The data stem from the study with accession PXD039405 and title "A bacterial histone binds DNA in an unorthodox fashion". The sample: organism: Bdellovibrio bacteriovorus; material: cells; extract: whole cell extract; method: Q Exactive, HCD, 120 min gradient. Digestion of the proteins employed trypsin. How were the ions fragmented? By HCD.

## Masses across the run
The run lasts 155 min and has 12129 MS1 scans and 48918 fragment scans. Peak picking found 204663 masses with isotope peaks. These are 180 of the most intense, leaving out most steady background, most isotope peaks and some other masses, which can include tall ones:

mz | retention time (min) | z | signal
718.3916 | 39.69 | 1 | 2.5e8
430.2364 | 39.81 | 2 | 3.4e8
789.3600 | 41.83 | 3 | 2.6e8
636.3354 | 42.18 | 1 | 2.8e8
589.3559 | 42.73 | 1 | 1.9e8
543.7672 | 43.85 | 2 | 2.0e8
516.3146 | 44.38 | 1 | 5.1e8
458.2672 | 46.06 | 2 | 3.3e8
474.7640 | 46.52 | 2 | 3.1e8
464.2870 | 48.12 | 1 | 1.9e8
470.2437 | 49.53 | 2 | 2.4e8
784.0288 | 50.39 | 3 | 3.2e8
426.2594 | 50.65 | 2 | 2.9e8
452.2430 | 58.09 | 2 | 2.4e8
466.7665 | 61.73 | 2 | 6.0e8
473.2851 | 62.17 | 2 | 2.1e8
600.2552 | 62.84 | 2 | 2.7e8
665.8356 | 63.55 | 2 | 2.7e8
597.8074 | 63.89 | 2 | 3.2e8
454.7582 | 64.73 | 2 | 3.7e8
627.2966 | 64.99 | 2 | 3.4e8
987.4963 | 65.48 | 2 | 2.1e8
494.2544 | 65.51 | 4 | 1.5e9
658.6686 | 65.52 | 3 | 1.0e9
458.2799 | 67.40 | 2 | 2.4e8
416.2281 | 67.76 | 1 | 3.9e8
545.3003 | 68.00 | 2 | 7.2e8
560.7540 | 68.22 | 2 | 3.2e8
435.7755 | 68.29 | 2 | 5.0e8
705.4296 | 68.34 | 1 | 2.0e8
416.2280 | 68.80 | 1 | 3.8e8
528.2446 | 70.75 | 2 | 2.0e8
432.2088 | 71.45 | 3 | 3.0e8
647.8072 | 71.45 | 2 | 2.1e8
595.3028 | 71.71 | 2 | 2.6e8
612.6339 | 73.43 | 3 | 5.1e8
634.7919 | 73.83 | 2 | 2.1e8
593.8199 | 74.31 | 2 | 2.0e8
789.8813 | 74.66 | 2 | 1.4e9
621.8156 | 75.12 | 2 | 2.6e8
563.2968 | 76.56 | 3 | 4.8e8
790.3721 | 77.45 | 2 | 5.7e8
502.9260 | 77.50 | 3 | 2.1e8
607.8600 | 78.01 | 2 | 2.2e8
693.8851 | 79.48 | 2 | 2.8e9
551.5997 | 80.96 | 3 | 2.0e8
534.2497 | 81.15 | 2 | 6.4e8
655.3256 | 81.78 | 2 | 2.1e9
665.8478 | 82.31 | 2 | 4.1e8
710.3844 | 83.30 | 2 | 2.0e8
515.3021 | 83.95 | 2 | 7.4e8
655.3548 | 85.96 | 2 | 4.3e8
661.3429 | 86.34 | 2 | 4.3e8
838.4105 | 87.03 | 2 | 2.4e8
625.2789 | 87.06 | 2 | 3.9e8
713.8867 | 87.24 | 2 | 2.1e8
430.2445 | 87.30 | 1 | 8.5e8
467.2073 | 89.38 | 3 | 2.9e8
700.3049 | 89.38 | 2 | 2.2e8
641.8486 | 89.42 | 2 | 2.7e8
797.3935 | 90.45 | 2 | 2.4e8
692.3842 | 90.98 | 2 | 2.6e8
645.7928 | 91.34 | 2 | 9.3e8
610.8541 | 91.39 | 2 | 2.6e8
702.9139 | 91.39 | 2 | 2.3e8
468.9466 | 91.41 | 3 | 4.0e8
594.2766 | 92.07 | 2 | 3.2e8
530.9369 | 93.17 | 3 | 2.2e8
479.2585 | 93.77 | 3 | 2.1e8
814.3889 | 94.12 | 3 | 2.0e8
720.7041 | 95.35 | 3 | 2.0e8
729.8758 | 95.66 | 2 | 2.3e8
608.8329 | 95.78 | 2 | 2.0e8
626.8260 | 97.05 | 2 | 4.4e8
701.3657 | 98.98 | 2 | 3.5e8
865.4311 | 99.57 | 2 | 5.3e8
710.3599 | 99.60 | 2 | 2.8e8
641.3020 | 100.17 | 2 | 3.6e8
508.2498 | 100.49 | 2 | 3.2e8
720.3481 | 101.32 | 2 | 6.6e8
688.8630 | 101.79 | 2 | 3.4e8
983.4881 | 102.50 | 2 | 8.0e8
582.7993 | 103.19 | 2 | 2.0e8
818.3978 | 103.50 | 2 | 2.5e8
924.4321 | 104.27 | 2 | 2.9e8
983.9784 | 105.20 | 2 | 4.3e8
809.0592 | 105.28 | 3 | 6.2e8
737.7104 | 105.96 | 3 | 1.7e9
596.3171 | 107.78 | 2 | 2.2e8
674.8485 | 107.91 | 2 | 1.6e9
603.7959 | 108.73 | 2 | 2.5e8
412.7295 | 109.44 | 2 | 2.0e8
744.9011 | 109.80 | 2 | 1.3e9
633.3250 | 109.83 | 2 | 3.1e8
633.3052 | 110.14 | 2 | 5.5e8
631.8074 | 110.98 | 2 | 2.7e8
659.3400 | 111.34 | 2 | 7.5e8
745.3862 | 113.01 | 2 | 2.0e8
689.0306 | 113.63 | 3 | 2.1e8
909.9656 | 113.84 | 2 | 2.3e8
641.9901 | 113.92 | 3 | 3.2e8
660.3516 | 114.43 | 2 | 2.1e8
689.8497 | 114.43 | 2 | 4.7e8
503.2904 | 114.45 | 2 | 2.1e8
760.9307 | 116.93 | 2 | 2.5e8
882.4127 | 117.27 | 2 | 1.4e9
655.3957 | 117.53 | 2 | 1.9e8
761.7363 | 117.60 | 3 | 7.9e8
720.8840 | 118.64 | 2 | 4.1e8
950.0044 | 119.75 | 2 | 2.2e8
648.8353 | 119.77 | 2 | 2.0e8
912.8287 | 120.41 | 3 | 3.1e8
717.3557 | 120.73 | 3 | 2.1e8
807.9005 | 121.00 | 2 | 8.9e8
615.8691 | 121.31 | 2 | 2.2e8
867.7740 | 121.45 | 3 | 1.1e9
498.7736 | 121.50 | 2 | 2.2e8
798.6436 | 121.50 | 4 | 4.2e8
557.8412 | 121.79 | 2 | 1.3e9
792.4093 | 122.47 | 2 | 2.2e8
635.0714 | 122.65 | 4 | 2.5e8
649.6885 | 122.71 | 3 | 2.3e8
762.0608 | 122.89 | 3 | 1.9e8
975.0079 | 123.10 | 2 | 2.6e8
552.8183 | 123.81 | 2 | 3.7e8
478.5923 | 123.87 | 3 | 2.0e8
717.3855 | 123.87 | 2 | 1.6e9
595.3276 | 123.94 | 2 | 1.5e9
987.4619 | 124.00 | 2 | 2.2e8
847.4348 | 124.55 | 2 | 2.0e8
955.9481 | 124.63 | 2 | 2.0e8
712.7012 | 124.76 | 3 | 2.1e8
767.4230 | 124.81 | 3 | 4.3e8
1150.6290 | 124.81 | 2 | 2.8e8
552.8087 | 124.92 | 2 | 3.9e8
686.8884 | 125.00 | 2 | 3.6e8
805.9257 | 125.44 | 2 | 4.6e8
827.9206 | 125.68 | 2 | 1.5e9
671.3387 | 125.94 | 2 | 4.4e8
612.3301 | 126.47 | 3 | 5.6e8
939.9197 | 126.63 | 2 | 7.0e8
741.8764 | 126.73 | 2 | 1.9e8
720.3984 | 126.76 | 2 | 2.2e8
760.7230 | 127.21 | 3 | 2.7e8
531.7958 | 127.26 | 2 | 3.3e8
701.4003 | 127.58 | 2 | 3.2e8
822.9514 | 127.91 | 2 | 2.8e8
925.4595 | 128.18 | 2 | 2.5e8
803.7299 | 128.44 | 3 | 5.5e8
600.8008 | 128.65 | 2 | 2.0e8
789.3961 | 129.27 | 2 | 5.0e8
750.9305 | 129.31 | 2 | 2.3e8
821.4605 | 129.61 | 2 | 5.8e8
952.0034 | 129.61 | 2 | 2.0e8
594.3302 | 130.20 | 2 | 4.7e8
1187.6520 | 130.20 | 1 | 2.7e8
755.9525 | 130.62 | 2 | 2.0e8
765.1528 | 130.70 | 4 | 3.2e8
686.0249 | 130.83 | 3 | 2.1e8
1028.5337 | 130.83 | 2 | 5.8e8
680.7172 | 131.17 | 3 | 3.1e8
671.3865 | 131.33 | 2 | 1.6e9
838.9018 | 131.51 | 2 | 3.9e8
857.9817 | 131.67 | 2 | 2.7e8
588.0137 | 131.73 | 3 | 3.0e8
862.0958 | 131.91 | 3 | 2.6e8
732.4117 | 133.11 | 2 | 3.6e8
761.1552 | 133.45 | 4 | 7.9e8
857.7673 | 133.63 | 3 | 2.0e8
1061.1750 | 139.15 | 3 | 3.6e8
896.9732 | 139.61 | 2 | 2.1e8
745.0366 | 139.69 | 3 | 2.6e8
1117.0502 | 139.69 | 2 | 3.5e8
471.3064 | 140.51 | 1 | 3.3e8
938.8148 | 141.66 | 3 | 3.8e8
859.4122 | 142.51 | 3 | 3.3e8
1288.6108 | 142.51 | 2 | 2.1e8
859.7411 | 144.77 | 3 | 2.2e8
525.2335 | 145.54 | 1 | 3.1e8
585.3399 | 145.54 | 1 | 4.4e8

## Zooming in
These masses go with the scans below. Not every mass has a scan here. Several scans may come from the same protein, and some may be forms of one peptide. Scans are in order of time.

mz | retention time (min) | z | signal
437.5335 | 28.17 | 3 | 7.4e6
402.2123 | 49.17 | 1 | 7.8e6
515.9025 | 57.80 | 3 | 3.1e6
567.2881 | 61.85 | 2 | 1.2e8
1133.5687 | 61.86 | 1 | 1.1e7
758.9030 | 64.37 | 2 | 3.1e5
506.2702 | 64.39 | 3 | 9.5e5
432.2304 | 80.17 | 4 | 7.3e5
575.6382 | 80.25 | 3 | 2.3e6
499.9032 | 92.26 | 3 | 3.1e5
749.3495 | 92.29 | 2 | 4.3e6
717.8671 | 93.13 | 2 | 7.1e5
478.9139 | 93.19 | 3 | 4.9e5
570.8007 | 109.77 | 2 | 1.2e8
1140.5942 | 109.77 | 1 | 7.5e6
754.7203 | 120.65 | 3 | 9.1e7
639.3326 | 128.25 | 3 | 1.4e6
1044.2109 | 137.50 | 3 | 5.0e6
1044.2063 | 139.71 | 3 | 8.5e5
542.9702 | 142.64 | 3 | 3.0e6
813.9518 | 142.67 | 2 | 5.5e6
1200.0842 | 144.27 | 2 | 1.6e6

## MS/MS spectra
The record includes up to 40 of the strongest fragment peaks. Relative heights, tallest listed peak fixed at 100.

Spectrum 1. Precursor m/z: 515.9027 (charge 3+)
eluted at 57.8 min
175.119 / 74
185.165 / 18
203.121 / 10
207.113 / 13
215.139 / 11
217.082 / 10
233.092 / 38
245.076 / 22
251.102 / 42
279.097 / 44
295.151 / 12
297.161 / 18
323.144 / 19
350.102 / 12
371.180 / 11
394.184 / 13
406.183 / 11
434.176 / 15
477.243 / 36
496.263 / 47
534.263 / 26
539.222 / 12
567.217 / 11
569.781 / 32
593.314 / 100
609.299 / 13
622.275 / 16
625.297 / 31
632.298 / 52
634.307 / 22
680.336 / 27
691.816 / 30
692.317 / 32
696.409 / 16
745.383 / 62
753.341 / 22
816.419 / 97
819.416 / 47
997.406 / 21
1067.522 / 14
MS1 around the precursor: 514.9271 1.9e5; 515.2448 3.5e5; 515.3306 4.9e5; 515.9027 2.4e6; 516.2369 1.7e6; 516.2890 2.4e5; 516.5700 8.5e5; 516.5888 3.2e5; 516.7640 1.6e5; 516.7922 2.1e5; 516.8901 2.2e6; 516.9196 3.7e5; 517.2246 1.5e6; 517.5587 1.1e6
Annotation: none made
Sequences that fit: no confident match

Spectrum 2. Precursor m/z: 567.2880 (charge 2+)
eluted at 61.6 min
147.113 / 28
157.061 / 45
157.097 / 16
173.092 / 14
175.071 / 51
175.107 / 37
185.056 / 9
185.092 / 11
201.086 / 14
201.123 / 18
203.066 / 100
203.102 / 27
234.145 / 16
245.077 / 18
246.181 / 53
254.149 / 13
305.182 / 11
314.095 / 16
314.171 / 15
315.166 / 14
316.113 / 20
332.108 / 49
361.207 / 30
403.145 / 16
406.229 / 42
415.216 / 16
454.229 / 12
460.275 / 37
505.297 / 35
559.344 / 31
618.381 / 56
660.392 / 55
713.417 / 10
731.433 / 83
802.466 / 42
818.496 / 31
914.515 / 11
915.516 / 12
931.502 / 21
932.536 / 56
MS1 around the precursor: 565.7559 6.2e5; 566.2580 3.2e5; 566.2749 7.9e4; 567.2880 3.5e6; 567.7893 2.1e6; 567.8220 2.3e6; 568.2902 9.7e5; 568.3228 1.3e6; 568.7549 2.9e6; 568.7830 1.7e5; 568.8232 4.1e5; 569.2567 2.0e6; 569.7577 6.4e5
Annotation: [(147.113, "y1 +K"), (246.181, "y2 +V"), (361.207, "y3 +D"), (460.275, "y4 +V"), (559.344, "y5 +V"), (660.392, "y6 +T"), (731.433, "y7 +A"), (802.466, "y8 +A"), (931.502, "y9 +E"), (203.066, "b2 +SD"), (332.108, "b3 +E"), (403.145, "b4 +A"), (713.417, "y7-H2O"), (185.056, "b2-H2O"), (314.095, "b3-H2O"), (175.071, "a2"), (173.092, "int AT"), (201.086, "int EA"), (201.123, "int TV"), (245.077, "int DE"), (314.171, "int VVD"), (316.113, "int DEA"), (415.216, "int TVVD")]
Sequences that fit:
* SDEAATVVDVK (firm, 99%)

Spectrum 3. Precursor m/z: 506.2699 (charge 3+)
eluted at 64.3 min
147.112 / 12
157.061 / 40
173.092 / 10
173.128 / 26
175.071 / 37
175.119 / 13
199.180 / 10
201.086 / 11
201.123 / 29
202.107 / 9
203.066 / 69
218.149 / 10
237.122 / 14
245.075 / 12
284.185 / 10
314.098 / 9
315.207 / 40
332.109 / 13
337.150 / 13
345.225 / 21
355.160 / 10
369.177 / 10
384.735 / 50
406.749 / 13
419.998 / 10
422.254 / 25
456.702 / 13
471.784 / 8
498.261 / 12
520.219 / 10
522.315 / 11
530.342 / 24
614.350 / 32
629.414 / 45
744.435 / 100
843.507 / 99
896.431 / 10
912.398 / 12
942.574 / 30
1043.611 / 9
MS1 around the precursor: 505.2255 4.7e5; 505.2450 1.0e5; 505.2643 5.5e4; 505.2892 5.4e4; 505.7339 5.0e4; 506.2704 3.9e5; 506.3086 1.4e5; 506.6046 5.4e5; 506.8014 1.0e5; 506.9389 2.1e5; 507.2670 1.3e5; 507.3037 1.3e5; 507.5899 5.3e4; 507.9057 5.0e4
Against scan 2, the neutral mass is about 383.23 Da heavier. Recurring here: scan 2's b2 and b3. Shifted by that mass: scan 2's y1 to 530.342 (y4 here), y2 to 629.414 (y5 here), y3 to 744.435 (y6 here), y4 to 843.507 (y7 here), y5 to 942.574 (y8 here).
Annotation: [(175.119, "y1 +R"), (345.225, "y3 +AV"), (530.342, "y4 +K(+57.02)"), (629.414, "y5 +V"), (315.207, "y5++"), (744.435, "y6 +D"), (843.507, "y7 +V"), (422.254, "y7++"), (942.574, "y8 +V"), (471.784, "y8++"), (1043.611, "y9 +T"), (522.315, "y9++"), (203.066, "b2 +SD"), (332.109, "b3 +E"), (314.098, "b3-H2O"), (175.071, "a2"), (173.092, "int AT"), (173.128, "int TV-CO"), (201.086, "int EA"), (201.123, "int TV"), (245.075, "int DE")]
Sequences that fit:
* SDEAATVVDVK(+57.02)AVR (good, 90%)

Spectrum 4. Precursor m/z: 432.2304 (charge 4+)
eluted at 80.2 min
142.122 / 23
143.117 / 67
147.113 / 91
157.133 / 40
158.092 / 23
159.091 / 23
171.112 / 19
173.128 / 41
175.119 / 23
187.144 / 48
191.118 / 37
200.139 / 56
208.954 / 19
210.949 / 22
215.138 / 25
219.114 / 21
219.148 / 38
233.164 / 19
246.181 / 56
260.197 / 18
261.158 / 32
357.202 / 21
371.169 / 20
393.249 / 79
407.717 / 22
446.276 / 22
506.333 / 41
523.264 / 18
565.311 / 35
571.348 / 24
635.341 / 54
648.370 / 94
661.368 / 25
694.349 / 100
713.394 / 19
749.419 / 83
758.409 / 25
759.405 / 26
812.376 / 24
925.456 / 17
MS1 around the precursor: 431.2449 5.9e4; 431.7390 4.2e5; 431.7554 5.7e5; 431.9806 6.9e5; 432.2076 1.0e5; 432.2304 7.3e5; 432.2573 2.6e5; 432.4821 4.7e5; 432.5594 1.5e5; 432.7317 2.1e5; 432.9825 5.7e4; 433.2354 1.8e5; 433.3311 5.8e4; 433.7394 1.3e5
Annotation: [(147.113, "y1 +K"), (246.181, "y2 +V"), (393.249, "y3 +F"), (506.333, "y4 +L"), (219.114, "b2 +FA"), (191.118, "a2"), (523.264, "int HKQE")]
Sequences that fit:
* FATHKQEFTELFVK with an M+1 precursor (good, 85%)

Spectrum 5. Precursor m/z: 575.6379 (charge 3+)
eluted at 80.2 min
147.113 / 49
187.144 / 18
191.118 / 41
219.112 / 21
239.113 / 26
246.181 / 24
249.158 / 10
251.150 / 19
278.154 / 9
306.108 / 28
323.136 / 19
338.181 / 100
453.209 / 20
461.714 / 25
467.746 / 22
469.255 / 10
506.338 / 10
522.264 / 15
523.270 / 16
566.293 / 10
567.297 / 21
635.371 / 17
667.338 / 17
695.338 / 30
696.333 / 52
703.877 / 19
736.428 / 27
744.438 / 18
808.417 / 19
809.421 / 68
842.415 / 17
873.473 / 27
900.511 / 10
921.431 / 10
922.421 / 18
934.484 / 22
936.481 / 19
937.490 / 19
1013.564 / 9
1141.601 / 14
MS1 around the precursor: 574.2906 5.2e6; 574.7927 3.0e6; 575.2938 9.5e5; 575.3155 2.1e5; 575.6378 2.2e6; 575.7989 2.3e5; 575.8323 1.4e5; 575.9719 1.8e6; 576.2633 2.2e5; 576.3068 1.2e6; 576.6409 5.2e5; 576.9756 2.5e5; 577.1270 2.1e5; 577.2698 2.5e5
Annotation: [(147.113, "y1 +K"), (246.181, "y2 +V"), (506.338, "y4 +LF"), (635.371, "y5 +E"), (736.428, "y6 +T"), (469.255, "y11+++"), (219.112, "b2 +FA"), (842.415, "b7"), (567.297, "b5-H2O"), (191.118, "a2")]
Sequences that fit:
* FATHKQEFTELFVK (firm, 99%)
Likely also present: NPQIEIDYR (2+, m/z 574.29): y2 338.181, y3 453.209, y4 566.293, y5 695.338, y6 808.417, y7 936.481

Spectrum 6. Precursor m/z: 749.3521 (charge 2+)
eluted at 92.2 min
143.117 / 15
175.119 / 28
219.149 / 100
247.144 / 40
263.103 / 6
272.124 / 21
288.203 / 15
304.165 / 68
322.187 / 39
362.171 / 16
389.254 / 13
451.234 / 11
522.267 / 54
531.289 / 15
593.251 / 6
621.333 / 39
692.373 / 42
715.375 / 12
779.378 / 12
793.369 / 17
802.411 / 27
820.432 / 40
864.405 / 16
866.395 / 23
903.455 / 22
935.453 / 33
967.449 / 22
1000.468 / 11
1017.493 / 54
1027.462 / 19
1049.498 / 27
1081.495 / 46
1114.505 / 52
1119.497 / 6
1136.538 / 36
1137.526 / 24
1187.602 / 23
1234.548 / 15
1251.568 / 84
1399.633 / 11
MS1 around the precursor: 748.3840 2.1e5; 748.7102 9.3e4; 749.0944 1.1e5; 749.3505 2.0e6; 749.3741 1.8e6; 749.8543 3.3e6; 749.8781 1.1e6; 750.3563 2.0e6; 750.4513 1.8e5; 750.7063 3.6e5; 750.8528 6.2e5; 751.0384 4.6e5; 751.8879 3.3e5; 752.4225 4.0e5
Annotation: [(175.119, "y1 +R"), (322.187, "y2 +F"), (451.234, "y3 +E"), (522.267, "y4 +A"), (621.333, "y5 +V"), (692.373, "y6 +A"), (820.432, "y7 +Q"), (935.453, "y8 +D"), (1049.498, "y9 +N"), (1136.538, "y10 +S"), (1251.568, "y11 +D"), (247.144, "b2 +VF"), (362.171, "b3 +D"), (802.411, "y7-H2O"), (1119.497, "y10-NH3"), (219.149, "a2"), (263.103, "int FD")]
Sequences that fit:
* VFDSNDQAVAEFR (firm, 99%)
Likely also present: VDGISYASLSESDR (2+, m/z 749.85): b3 272.124, y5 593.251, b8 793.369, y8 864.405, y9 1027.462, y10 1114.505, y13 1399.633

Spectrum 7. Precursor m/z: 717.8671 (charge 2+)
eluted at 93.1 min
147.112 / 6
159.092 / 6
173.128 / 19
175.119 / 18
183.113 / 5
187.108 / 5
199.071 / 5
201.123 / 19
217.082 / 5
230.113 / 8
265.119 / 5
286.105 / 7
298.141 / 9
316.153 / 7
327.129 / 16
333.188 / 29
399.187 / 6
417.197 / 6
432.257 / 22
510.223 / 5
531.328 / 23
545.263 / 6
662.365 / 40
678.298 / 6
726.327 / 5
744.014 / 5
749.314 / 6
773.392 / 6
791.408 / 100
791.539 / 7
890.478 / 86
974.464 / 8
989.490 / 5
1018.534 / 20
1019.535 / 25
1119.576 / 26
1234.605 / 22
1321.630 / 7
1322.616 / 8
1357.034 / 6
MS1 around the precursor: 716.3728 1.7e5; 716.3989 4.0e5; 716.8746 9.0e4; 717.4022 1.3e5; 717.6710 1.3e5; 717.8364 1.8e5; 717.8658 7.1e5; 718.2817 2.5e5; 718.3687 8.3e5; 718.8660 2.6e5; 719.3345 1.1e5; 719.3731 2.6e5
Annotation: [(175.119, "y1 +R"), (333.188, "y3 +SA"), (432.257, "y4 +V"), (531.328, "y5 +V"), (662.365, "y6 +M"), (791.408, "y7 +E"), (890.478, "y8 +V"), (1018.534, "y9 +Q"), (1119.576, "y10 +T"), (1234.605, "y11 +D"), (1321.630, "y12 +S"), (201.123, "b2 +LS"), (316.153, "b3 +D"), (417.197, "b4 +T"), (545.263, "b5 +Q"), (773.392, "y7-H2O"), (183.113, "b2-H2O"), (298.141, "b3-H2O"), (399.187, "b4-H2O"), (173.128, "a2"), (187.108, "int VS"), (199.071, "int DT-H2O"), (217.082, "int DT"), (230.113, "int TQ"), (1019.535, "y9 iso1")]
Sequences that fit:
* LSDTQVEMVVSAR (firm, 99%)

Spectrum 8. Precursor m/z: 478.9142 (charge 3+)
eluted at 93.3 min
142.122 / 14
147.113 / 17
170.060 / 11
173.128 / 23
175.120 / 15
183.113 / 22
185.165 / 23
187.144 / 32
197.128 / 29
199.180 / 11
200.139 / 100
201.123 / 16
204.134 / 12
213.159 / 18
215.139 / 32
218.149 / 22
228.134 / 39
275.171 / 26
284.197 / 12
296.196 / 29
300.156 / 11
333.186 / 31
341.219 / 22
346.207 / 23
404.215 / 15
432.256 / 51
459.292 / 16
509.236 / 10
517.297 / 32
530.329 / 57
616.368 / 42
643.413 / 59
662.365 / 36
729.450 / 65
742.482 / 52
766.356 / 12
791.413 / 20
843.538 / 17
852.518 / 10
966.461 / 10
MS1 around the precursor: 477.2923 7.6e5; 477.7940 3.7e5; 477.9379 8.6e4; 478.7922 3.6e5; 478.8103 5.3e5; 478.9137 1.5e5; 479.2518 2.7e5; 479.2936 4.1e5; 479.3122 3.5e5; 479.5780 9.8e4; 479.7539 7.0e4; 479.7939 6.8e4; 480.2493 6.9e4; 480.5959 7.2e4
Same neutral mass as scan 7, in a different charge state and at about the same time. Recurring here: that scan's b2, y1, y3, y4, y6 and y7.
Annotation: [(175.120, "y1 +R"), (333.186, "y3 +SA"), (432.256, "y4 +V"), (662.365, "y6 +MV"), (791.413, "y7 +E"), (201.123, "b2 +LS"), (183.113, "b2-H2O"), (173.128, "a2")]
Sequences that fit:
* LSDTQVEMVVSAR (firm, 99%)
Likely also present: LTVIALAAGK (2+, m/z 478.81): y1 147.113, y2 204.134, b2 215.139, y3 275.171, y4 346.207, y5 459.292, y6 530.329, y7 643.413, y8 742.482

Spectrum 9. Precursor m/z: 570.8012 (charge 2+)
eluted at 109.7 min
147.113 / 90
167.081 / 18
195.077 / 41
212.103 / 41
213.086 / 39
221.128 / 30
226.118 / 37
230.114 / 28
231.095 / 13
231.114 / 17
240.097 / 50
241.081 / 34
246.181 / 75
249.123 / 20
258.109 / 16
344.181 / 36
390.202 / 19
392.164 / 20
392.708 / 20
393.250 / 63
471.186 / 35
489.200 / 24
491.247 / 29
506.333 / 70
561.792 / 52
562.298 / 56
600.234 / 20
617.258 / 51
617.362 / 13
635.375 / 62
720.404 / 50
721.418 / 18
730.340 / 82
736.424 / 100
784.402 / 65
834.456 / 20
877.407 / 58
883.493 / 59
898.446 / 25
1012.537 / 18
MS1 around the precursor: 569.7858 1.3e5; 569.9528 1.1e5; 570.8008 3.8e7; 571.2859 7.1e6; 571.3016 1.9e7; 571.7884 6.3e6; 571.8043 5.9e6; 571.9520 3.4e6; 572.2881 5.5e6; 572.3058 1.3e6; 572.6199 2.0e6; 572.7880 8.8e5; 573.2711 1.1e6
Relative to scan 5, the neutral mass is about 584.30 Da lighter. Recurring here: that scan's y1, y2, y4, y5 and y6. Shifted by that mass: that scan's b7 to 258.109 (b2 here).
Annotation: [(147.113, "y1 +K"), (246.181, "y2 +V"), (393.250, "y3 +F"), (506.333, "y4 +L"), (635.375, "y5 +E"), (736.424, "y6 +T"), (883.493, "y7 +F"), (1012.537, "y8 +E"), (258.109, "b2 +QE"), (617.362, "y5-H2O"), (240.097, "b2-H2O"), (241.081, "b2-NH3"), (489.200, "b4-NH3"), (617.258, "b5-H2O"), (730.340, "b6-H2O"), (877.407, "b7-H2O"), (230.114, "a2"), (561.792, "parent-H2O++"), (221.128, "int FT-CO"), (231.114, "int FT-H2O"), (249.123, "int FT"), (344.181, "int TEL"), (390.202, "int ELF"), (491.247, "int FTEL"), (562.298, "parent-H2O++ iso1")]
Sequences that fit:
* QEFTELFVK (firm, 99%)

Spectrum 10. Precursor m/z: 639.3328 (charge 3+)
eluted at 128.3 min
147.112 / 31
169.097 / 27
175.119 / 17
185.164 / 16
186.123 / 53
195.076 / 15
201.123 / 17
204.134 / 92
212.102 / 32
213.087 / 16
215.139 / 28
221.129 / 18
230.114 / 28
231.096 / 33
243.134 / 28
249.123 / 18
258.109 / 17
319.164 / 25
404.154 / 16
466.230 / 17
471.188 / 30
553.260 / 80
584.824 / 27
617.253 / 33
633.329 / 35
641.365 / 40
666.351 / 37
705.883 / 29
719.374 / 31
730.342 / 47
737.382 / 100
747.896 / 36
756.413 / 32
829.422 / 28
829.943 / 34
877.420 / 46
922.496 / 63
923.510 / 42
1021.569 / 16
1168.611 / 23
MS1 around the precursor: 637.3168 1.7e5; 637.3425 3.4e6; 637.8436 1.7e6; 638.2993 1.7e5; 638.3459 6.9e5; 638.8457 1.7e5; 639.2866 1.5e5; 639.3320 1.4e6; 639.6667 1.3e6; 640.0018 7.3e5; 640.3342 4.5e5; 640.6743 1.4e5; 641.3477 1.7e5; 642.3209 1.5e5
Compared with scan 9, this peptide measures about 775.39 Da heavier. The peaks in common include that scan's b2 and y1. Moved by the same mass: that scan's y2 to 1021.569 (y9 here).
Annotation: [(147.112, "y1 +K"), (204.134, "y2 +G"), (319.164, "y3 +D"), (466.230, "y4 +F"), (553.260, "y5 +S"), (666.351, "y6 +I"), (737.382, "y7 +A"), (922.496, "y8 +K(+57.02)"), (1021.569, "y9 +V"), (584.824, "y10++ +F"), (641.365, "y11++ +L"), (705.883, "y12++ +E"), (756.413, "y13++ +T"), (829.943, "y14++ +F"), (258.109, "b2 +QE"), (186.123, "y2-H2O"), (719.374, "y7-H2O"), (747.896, "y13-NH3++"), (617.253, "b5-H2O"), (730.342, "b6-H2O"), (877.420, "b7-H2O"), (230.114, "a2"), (633.329, "parent-H2O+++"), (201.123, "int IS"), (213.087, "int TE-H2O"), (215.139, "int EL-CO"), (221.129, "int FT-CO"), (231.096, "int TE"), (243.134, "int EL"), (249.123, "int FT")]
Sequences that fit:
* QEFTELFVK(+57.02)AISFDGK (good, 90%)

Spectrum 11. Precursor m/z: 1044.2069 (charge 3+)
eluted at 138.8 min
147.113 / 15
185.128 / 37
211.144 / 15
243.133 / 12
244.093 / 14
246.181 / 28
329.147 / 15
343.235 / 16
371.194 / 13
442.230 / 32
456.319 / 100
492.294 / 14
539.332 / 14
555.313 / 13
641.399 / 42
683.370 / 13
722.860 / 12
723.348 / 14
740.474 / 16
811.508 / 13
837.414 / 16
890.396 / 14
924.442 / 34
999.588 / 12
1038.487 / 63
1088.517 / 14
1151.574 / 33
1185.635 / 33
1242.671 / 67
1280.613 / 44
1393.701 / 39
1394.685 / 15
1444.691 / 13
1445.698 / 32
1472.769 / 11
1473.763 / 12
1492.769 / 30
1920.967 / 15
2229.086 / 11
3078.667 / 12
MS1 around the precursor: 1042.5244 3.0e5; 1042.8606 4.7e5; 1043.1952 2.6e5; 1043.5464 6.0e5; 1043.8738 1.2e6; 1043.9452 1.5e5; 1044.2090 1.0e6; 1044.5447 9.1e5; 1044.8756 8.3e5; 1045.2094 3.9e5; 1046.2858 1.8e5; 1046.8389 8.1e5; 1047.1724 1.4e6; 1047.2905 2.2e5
Annotation: [(147.113, "y1 +K"), (246.181, "y2 +V"), (456.319, "y4 +PL"), (641.399, "y6 +GQ"), (740.474, "y7 +V"), (811.508, "y8 +A"), (999.588, "y10 +ST"), (1185.635, "y12 +GE"), (1242.671, "y13 +G"), (1472.769, "y15 +MV"), (243.133, "b2 +LE"), (371.194, "b3 +Q"), (442.230, "b4 +A"), (555.313, "b5 +L"), (683.370, "b7 +GA"), (1088.517, "b10 +EFE"), (1445.698, "b13 +IN(+0.98)E"), (185.128, "int AL"), (211.144, "int PL"), (244.093, "int GGE"), (329.147, "int EQA"), (1473.763, "y15 iso1")]
Sequences that fit:
* LEQALGAEFEIN(+0.98)EVLMVGGESTAVGQPLVK with an M+1 precursor (fair, 70%)
* LEQALGAEFEINEVLMVGGESTAVGQPLVK with an M+2 precursor (speculative, 15%)
Either deamidation, or the instrument picked a heavier isotope.

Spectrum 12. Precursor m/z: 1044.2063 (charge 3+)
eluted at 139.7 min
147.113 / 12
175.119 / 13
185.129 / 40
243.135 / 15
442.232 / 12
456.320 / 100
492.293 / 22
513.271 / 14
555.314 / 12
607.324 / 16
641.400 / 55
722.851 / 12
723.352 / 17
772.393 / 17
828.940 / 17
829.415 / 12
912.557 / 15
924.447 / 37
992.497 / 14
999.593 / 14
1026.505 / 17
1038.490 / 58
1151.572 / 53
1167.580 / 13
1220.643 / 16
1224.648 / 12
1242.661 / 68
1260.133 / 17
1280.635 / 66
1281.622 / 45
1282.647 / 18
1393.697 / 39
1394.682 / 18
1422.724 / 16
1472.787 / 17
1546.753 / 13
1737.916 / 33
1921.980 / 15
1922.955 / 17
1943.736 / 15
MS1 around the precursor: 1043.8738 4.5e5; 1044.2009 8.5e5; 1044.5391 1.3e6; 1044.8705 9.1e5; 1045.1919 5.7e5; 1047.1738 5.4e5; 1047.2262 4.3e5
Annotation: [(147.113, "y1 +K"), (456.320, "y4 +PLV"), (641.400, "y6 +GQ"), (912.557, "y9 +TAV"), (999.593, "y10 +S"), (1242.661, "y13 +GGE"), (1472.787, "y15 +MV"), (243.135, "b2 +LE"), (442.232, "b4 +QA"), (555.314, "b5 +L"), (1224.648, "y13-H2O")]
Sequences that fit:
* LEQALGAEFEIN(+0.98)EVLMVGGESTAVGQPLVK with an M+1 precursor (tentative, 60%)
* LEQALGAEFEINEVLMVGGESTAVGQPLVK with an M+2 precursor (speculative, 25%)
Either deamidation, or the instrument picked a heavier isotope.

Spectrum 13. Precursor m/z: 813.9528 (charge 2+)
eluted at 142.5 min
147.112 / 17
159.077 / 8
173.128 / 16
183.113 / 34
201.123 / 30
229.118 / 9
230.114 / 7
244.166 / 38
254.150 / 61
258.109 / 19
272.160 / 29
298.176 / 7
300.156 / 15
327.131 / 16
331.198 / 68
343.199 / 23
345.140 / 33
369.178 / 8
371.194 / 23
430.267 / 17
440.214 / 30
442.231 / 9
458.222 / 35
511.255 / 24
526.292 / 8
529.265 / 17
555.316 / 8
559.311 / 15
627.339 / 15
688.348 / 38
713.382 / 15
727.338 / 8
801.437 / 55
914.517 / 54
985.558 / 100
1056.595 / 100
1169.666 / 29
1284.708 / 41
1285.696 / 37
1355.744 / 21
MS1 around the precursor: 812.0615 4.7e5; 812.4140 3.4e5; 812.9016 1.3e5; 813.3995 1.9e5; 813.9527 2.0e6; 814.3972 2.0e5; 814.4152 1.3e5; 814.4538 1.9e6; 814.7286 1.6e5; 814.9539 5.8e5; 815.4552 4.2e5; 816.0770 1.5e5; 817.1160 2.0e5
Annotation: [(147.112, "y1 +K"), (244.166, "y2 +P"), (331.198, "y3 +S"), (430.267, "y4 +V"), (559.311, "y5 +E"), (688.348, "y6 +E"), (801.437, "y7 +L"), (914.517, "y8 +L"), (985.558, "y9 +A"), (1056.595, "y10 +A"), (1169.666, "y11 +L"), (1284.708, "y12 +D"), (1355.744, "y13 +A"), (201.123, "b2 +LS"), (272.160, "b3 +A"), (343.199, "b4 +A"), (458.222, "b5 +D"), (713.382, "b8 +LAA"), (183.113, "b2-H2O"), (254.150, "b3-H2O"), (440.214, "b5-H2O"), (173.128, "a2"), (159.077, "int SA"), (229.118, "int DL"), (230.114, "int SAA"), (258.109, "int AAD"), (300.156, "int ADL"), (345.140, "int SAAD"), (371.194, "int AADL")]
Sequences that fit:
* LSAADLAALLEEVSPK (firm, 99%)

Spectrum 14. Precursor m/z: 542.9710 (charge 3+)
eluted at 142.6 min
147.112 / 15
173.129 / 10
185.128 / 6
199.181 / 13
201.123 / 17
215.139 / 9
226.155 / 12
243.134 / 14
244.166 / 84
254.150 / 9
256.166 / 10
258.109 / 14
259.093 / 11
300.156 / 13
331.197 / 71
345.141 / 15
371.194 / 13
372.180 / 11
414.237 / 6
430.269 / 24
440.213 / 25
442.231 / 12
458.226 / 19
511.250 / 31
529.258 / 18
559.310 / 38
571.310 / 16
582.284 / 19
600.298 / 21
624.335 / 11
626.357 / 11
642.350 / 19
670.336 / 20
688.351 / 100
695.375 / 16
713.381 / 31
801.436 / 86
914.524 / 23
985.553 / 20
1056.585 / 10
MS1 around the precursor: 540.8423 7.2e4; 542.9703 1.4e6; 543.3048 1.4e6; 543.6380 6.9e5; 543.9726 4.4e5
Same neutral mass as scan 13, in a different charge state and at about the same time. The peaks in common include scan 13's y3, y4, y5, y6, y7, y8, y9 and y10.
Annotation: [(147.112, "y1 +K"), (244.166, "y2 +P"), (331.197, "y3 +S"), (430.269, "y4 +V"), (559.310, "y5 +E"), (688.351, "y6 +E"), (801.436, "y7 +L"), (914.524, "y8 +L"), (985.553, "y9 +A"), (1056.585, "y10 +A"), (201.123, "b2 +LS"), (458.226, "b5 +AAD"), (571.310, "b6 +L"), (642.350, "b7 +A"), (713.381, "b8 +A"), (226.155, "y2-H2O"), (670.336, "y6-H2O"), (254.150, "b3-H2O"), (440.213, "b5-H2O"), (624.335, "b7-H2O"), (695.375, "b8-H2O"), (173.129, "a2"), (185.128, "int LA"), (215.139, "int LE-CO"), (243.134, "int LE"), (256.166, "int LAA"), (258.109, "int AAD"), (259.093, "int EE"), (300.156, "int ADL"), (345.141, "int SAAD"), (371.194, "int AADL"), (372.180, "int LEE")]
Sequences that fit:
* LSAADLAALLEEVSPK (firm, 99%)

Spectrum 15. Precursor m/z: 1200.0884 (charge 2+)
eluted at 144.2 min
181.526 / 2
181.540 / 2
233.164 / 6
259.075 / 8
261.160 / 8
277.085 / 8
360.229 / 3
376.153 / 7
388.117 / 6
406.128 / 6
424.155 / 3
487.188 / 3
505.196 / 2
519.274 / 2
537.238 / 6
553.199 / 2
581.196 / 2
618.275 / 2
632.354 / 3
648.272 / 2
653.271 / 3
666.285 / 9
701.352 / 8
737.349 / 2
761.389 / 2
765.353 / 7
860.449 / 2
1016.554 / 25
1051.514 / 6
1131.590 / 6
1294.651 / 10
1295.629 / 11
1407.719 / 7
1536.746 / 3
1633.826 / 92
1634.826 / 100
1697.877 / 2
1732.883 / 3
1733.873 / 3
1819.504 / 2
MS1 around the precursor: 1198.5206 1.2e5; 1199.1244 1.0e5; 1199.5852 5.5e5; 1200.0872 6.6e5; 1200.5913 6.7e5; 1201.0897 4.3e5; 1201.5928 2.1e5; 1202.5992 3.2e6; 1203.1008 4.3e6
Annotation: none made
Sequences that fit: no confident match

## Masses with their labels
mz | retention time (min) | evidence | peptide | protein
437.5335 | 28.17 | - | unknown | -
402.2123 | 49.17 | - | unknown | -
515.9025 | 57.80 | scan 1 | unknown | -
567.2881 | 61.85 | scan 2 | SDEAATVVDVK | rplU
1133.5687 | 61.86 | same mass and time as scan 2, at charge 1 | SDEAATVVDVK | rplU
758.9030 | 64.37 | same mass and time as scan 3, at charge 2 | SDEAATVVDVK(+57.02)AVR | rplU
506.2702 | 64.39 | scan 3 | SDEAATVVDVK(+57.02)AVR | rplU
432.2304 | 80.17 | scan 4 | FATHKQEFTELFVK with an M+1 precursor | rplU
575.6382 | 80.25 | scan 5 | FATHKQEFTELFVK | rplU
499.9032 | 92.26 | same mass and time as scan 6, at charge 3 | VFDSNDQAVAEFR | DUF4442 domain-containing protein (Q6MHG4)
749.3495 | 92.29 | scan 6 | VFDSNDQAVAEFR | DUF4442 domain-containing protein (Q6MHG4)
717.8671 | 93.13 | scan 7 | LSDTQVEMVVSAR | DUF4442 domain-containing protein (Q6MHG4)
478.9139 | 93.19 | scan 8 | LSDTQVEMVVSAR | DUF4442 domain-containing protein (Q6MHG4)
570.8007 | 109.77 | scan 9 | QEFTELFVK | rplU
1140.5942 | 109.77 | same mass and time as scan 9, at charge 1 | QEFTELFVK | rplU
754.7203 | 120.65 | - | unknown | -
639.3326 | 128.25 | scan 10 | QEFTELFVK(+57.02)AISFDGK | rplU
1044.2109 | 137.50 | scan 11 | LEQALGAEFEIN(+0.98)EVLMVGGESTAVGQPLVK with an M+1 precursor (uncertain) | rplU
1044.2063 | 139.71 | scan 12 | LEQALGAEFEIN(+0.98)EVLMVGGESTAVGQPLVK with an M+1 precursor (uncertain) | rplU
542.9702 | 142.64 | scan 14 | LSAADLAALLEEVSPK | DUF4442 domain-containing protein (Q6MHG4)
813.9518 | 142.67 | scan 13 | LSAADLAALLEEVSPK | DUF4442 domain-containing protein (Q6MHG4)
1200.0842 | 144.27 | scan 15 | unknown | -

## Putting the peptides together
- Scans 2, 3, 4, 5, 9, 10, 11 and 12: 6 peptides of Large ribosomal subunit protein bL21 (rplU, Q6MGS3). These scans cover residues 25-54, 85-105 and 109-122 of its 187 residues.
- Scans 6, 7, 8, 13 and 14: 3 peptides of DUF4442 domain-containing protein (Bd3581, Q6MHG4). These scans cover residues 42-57, 84-96 and 183-195 of its 211 residues.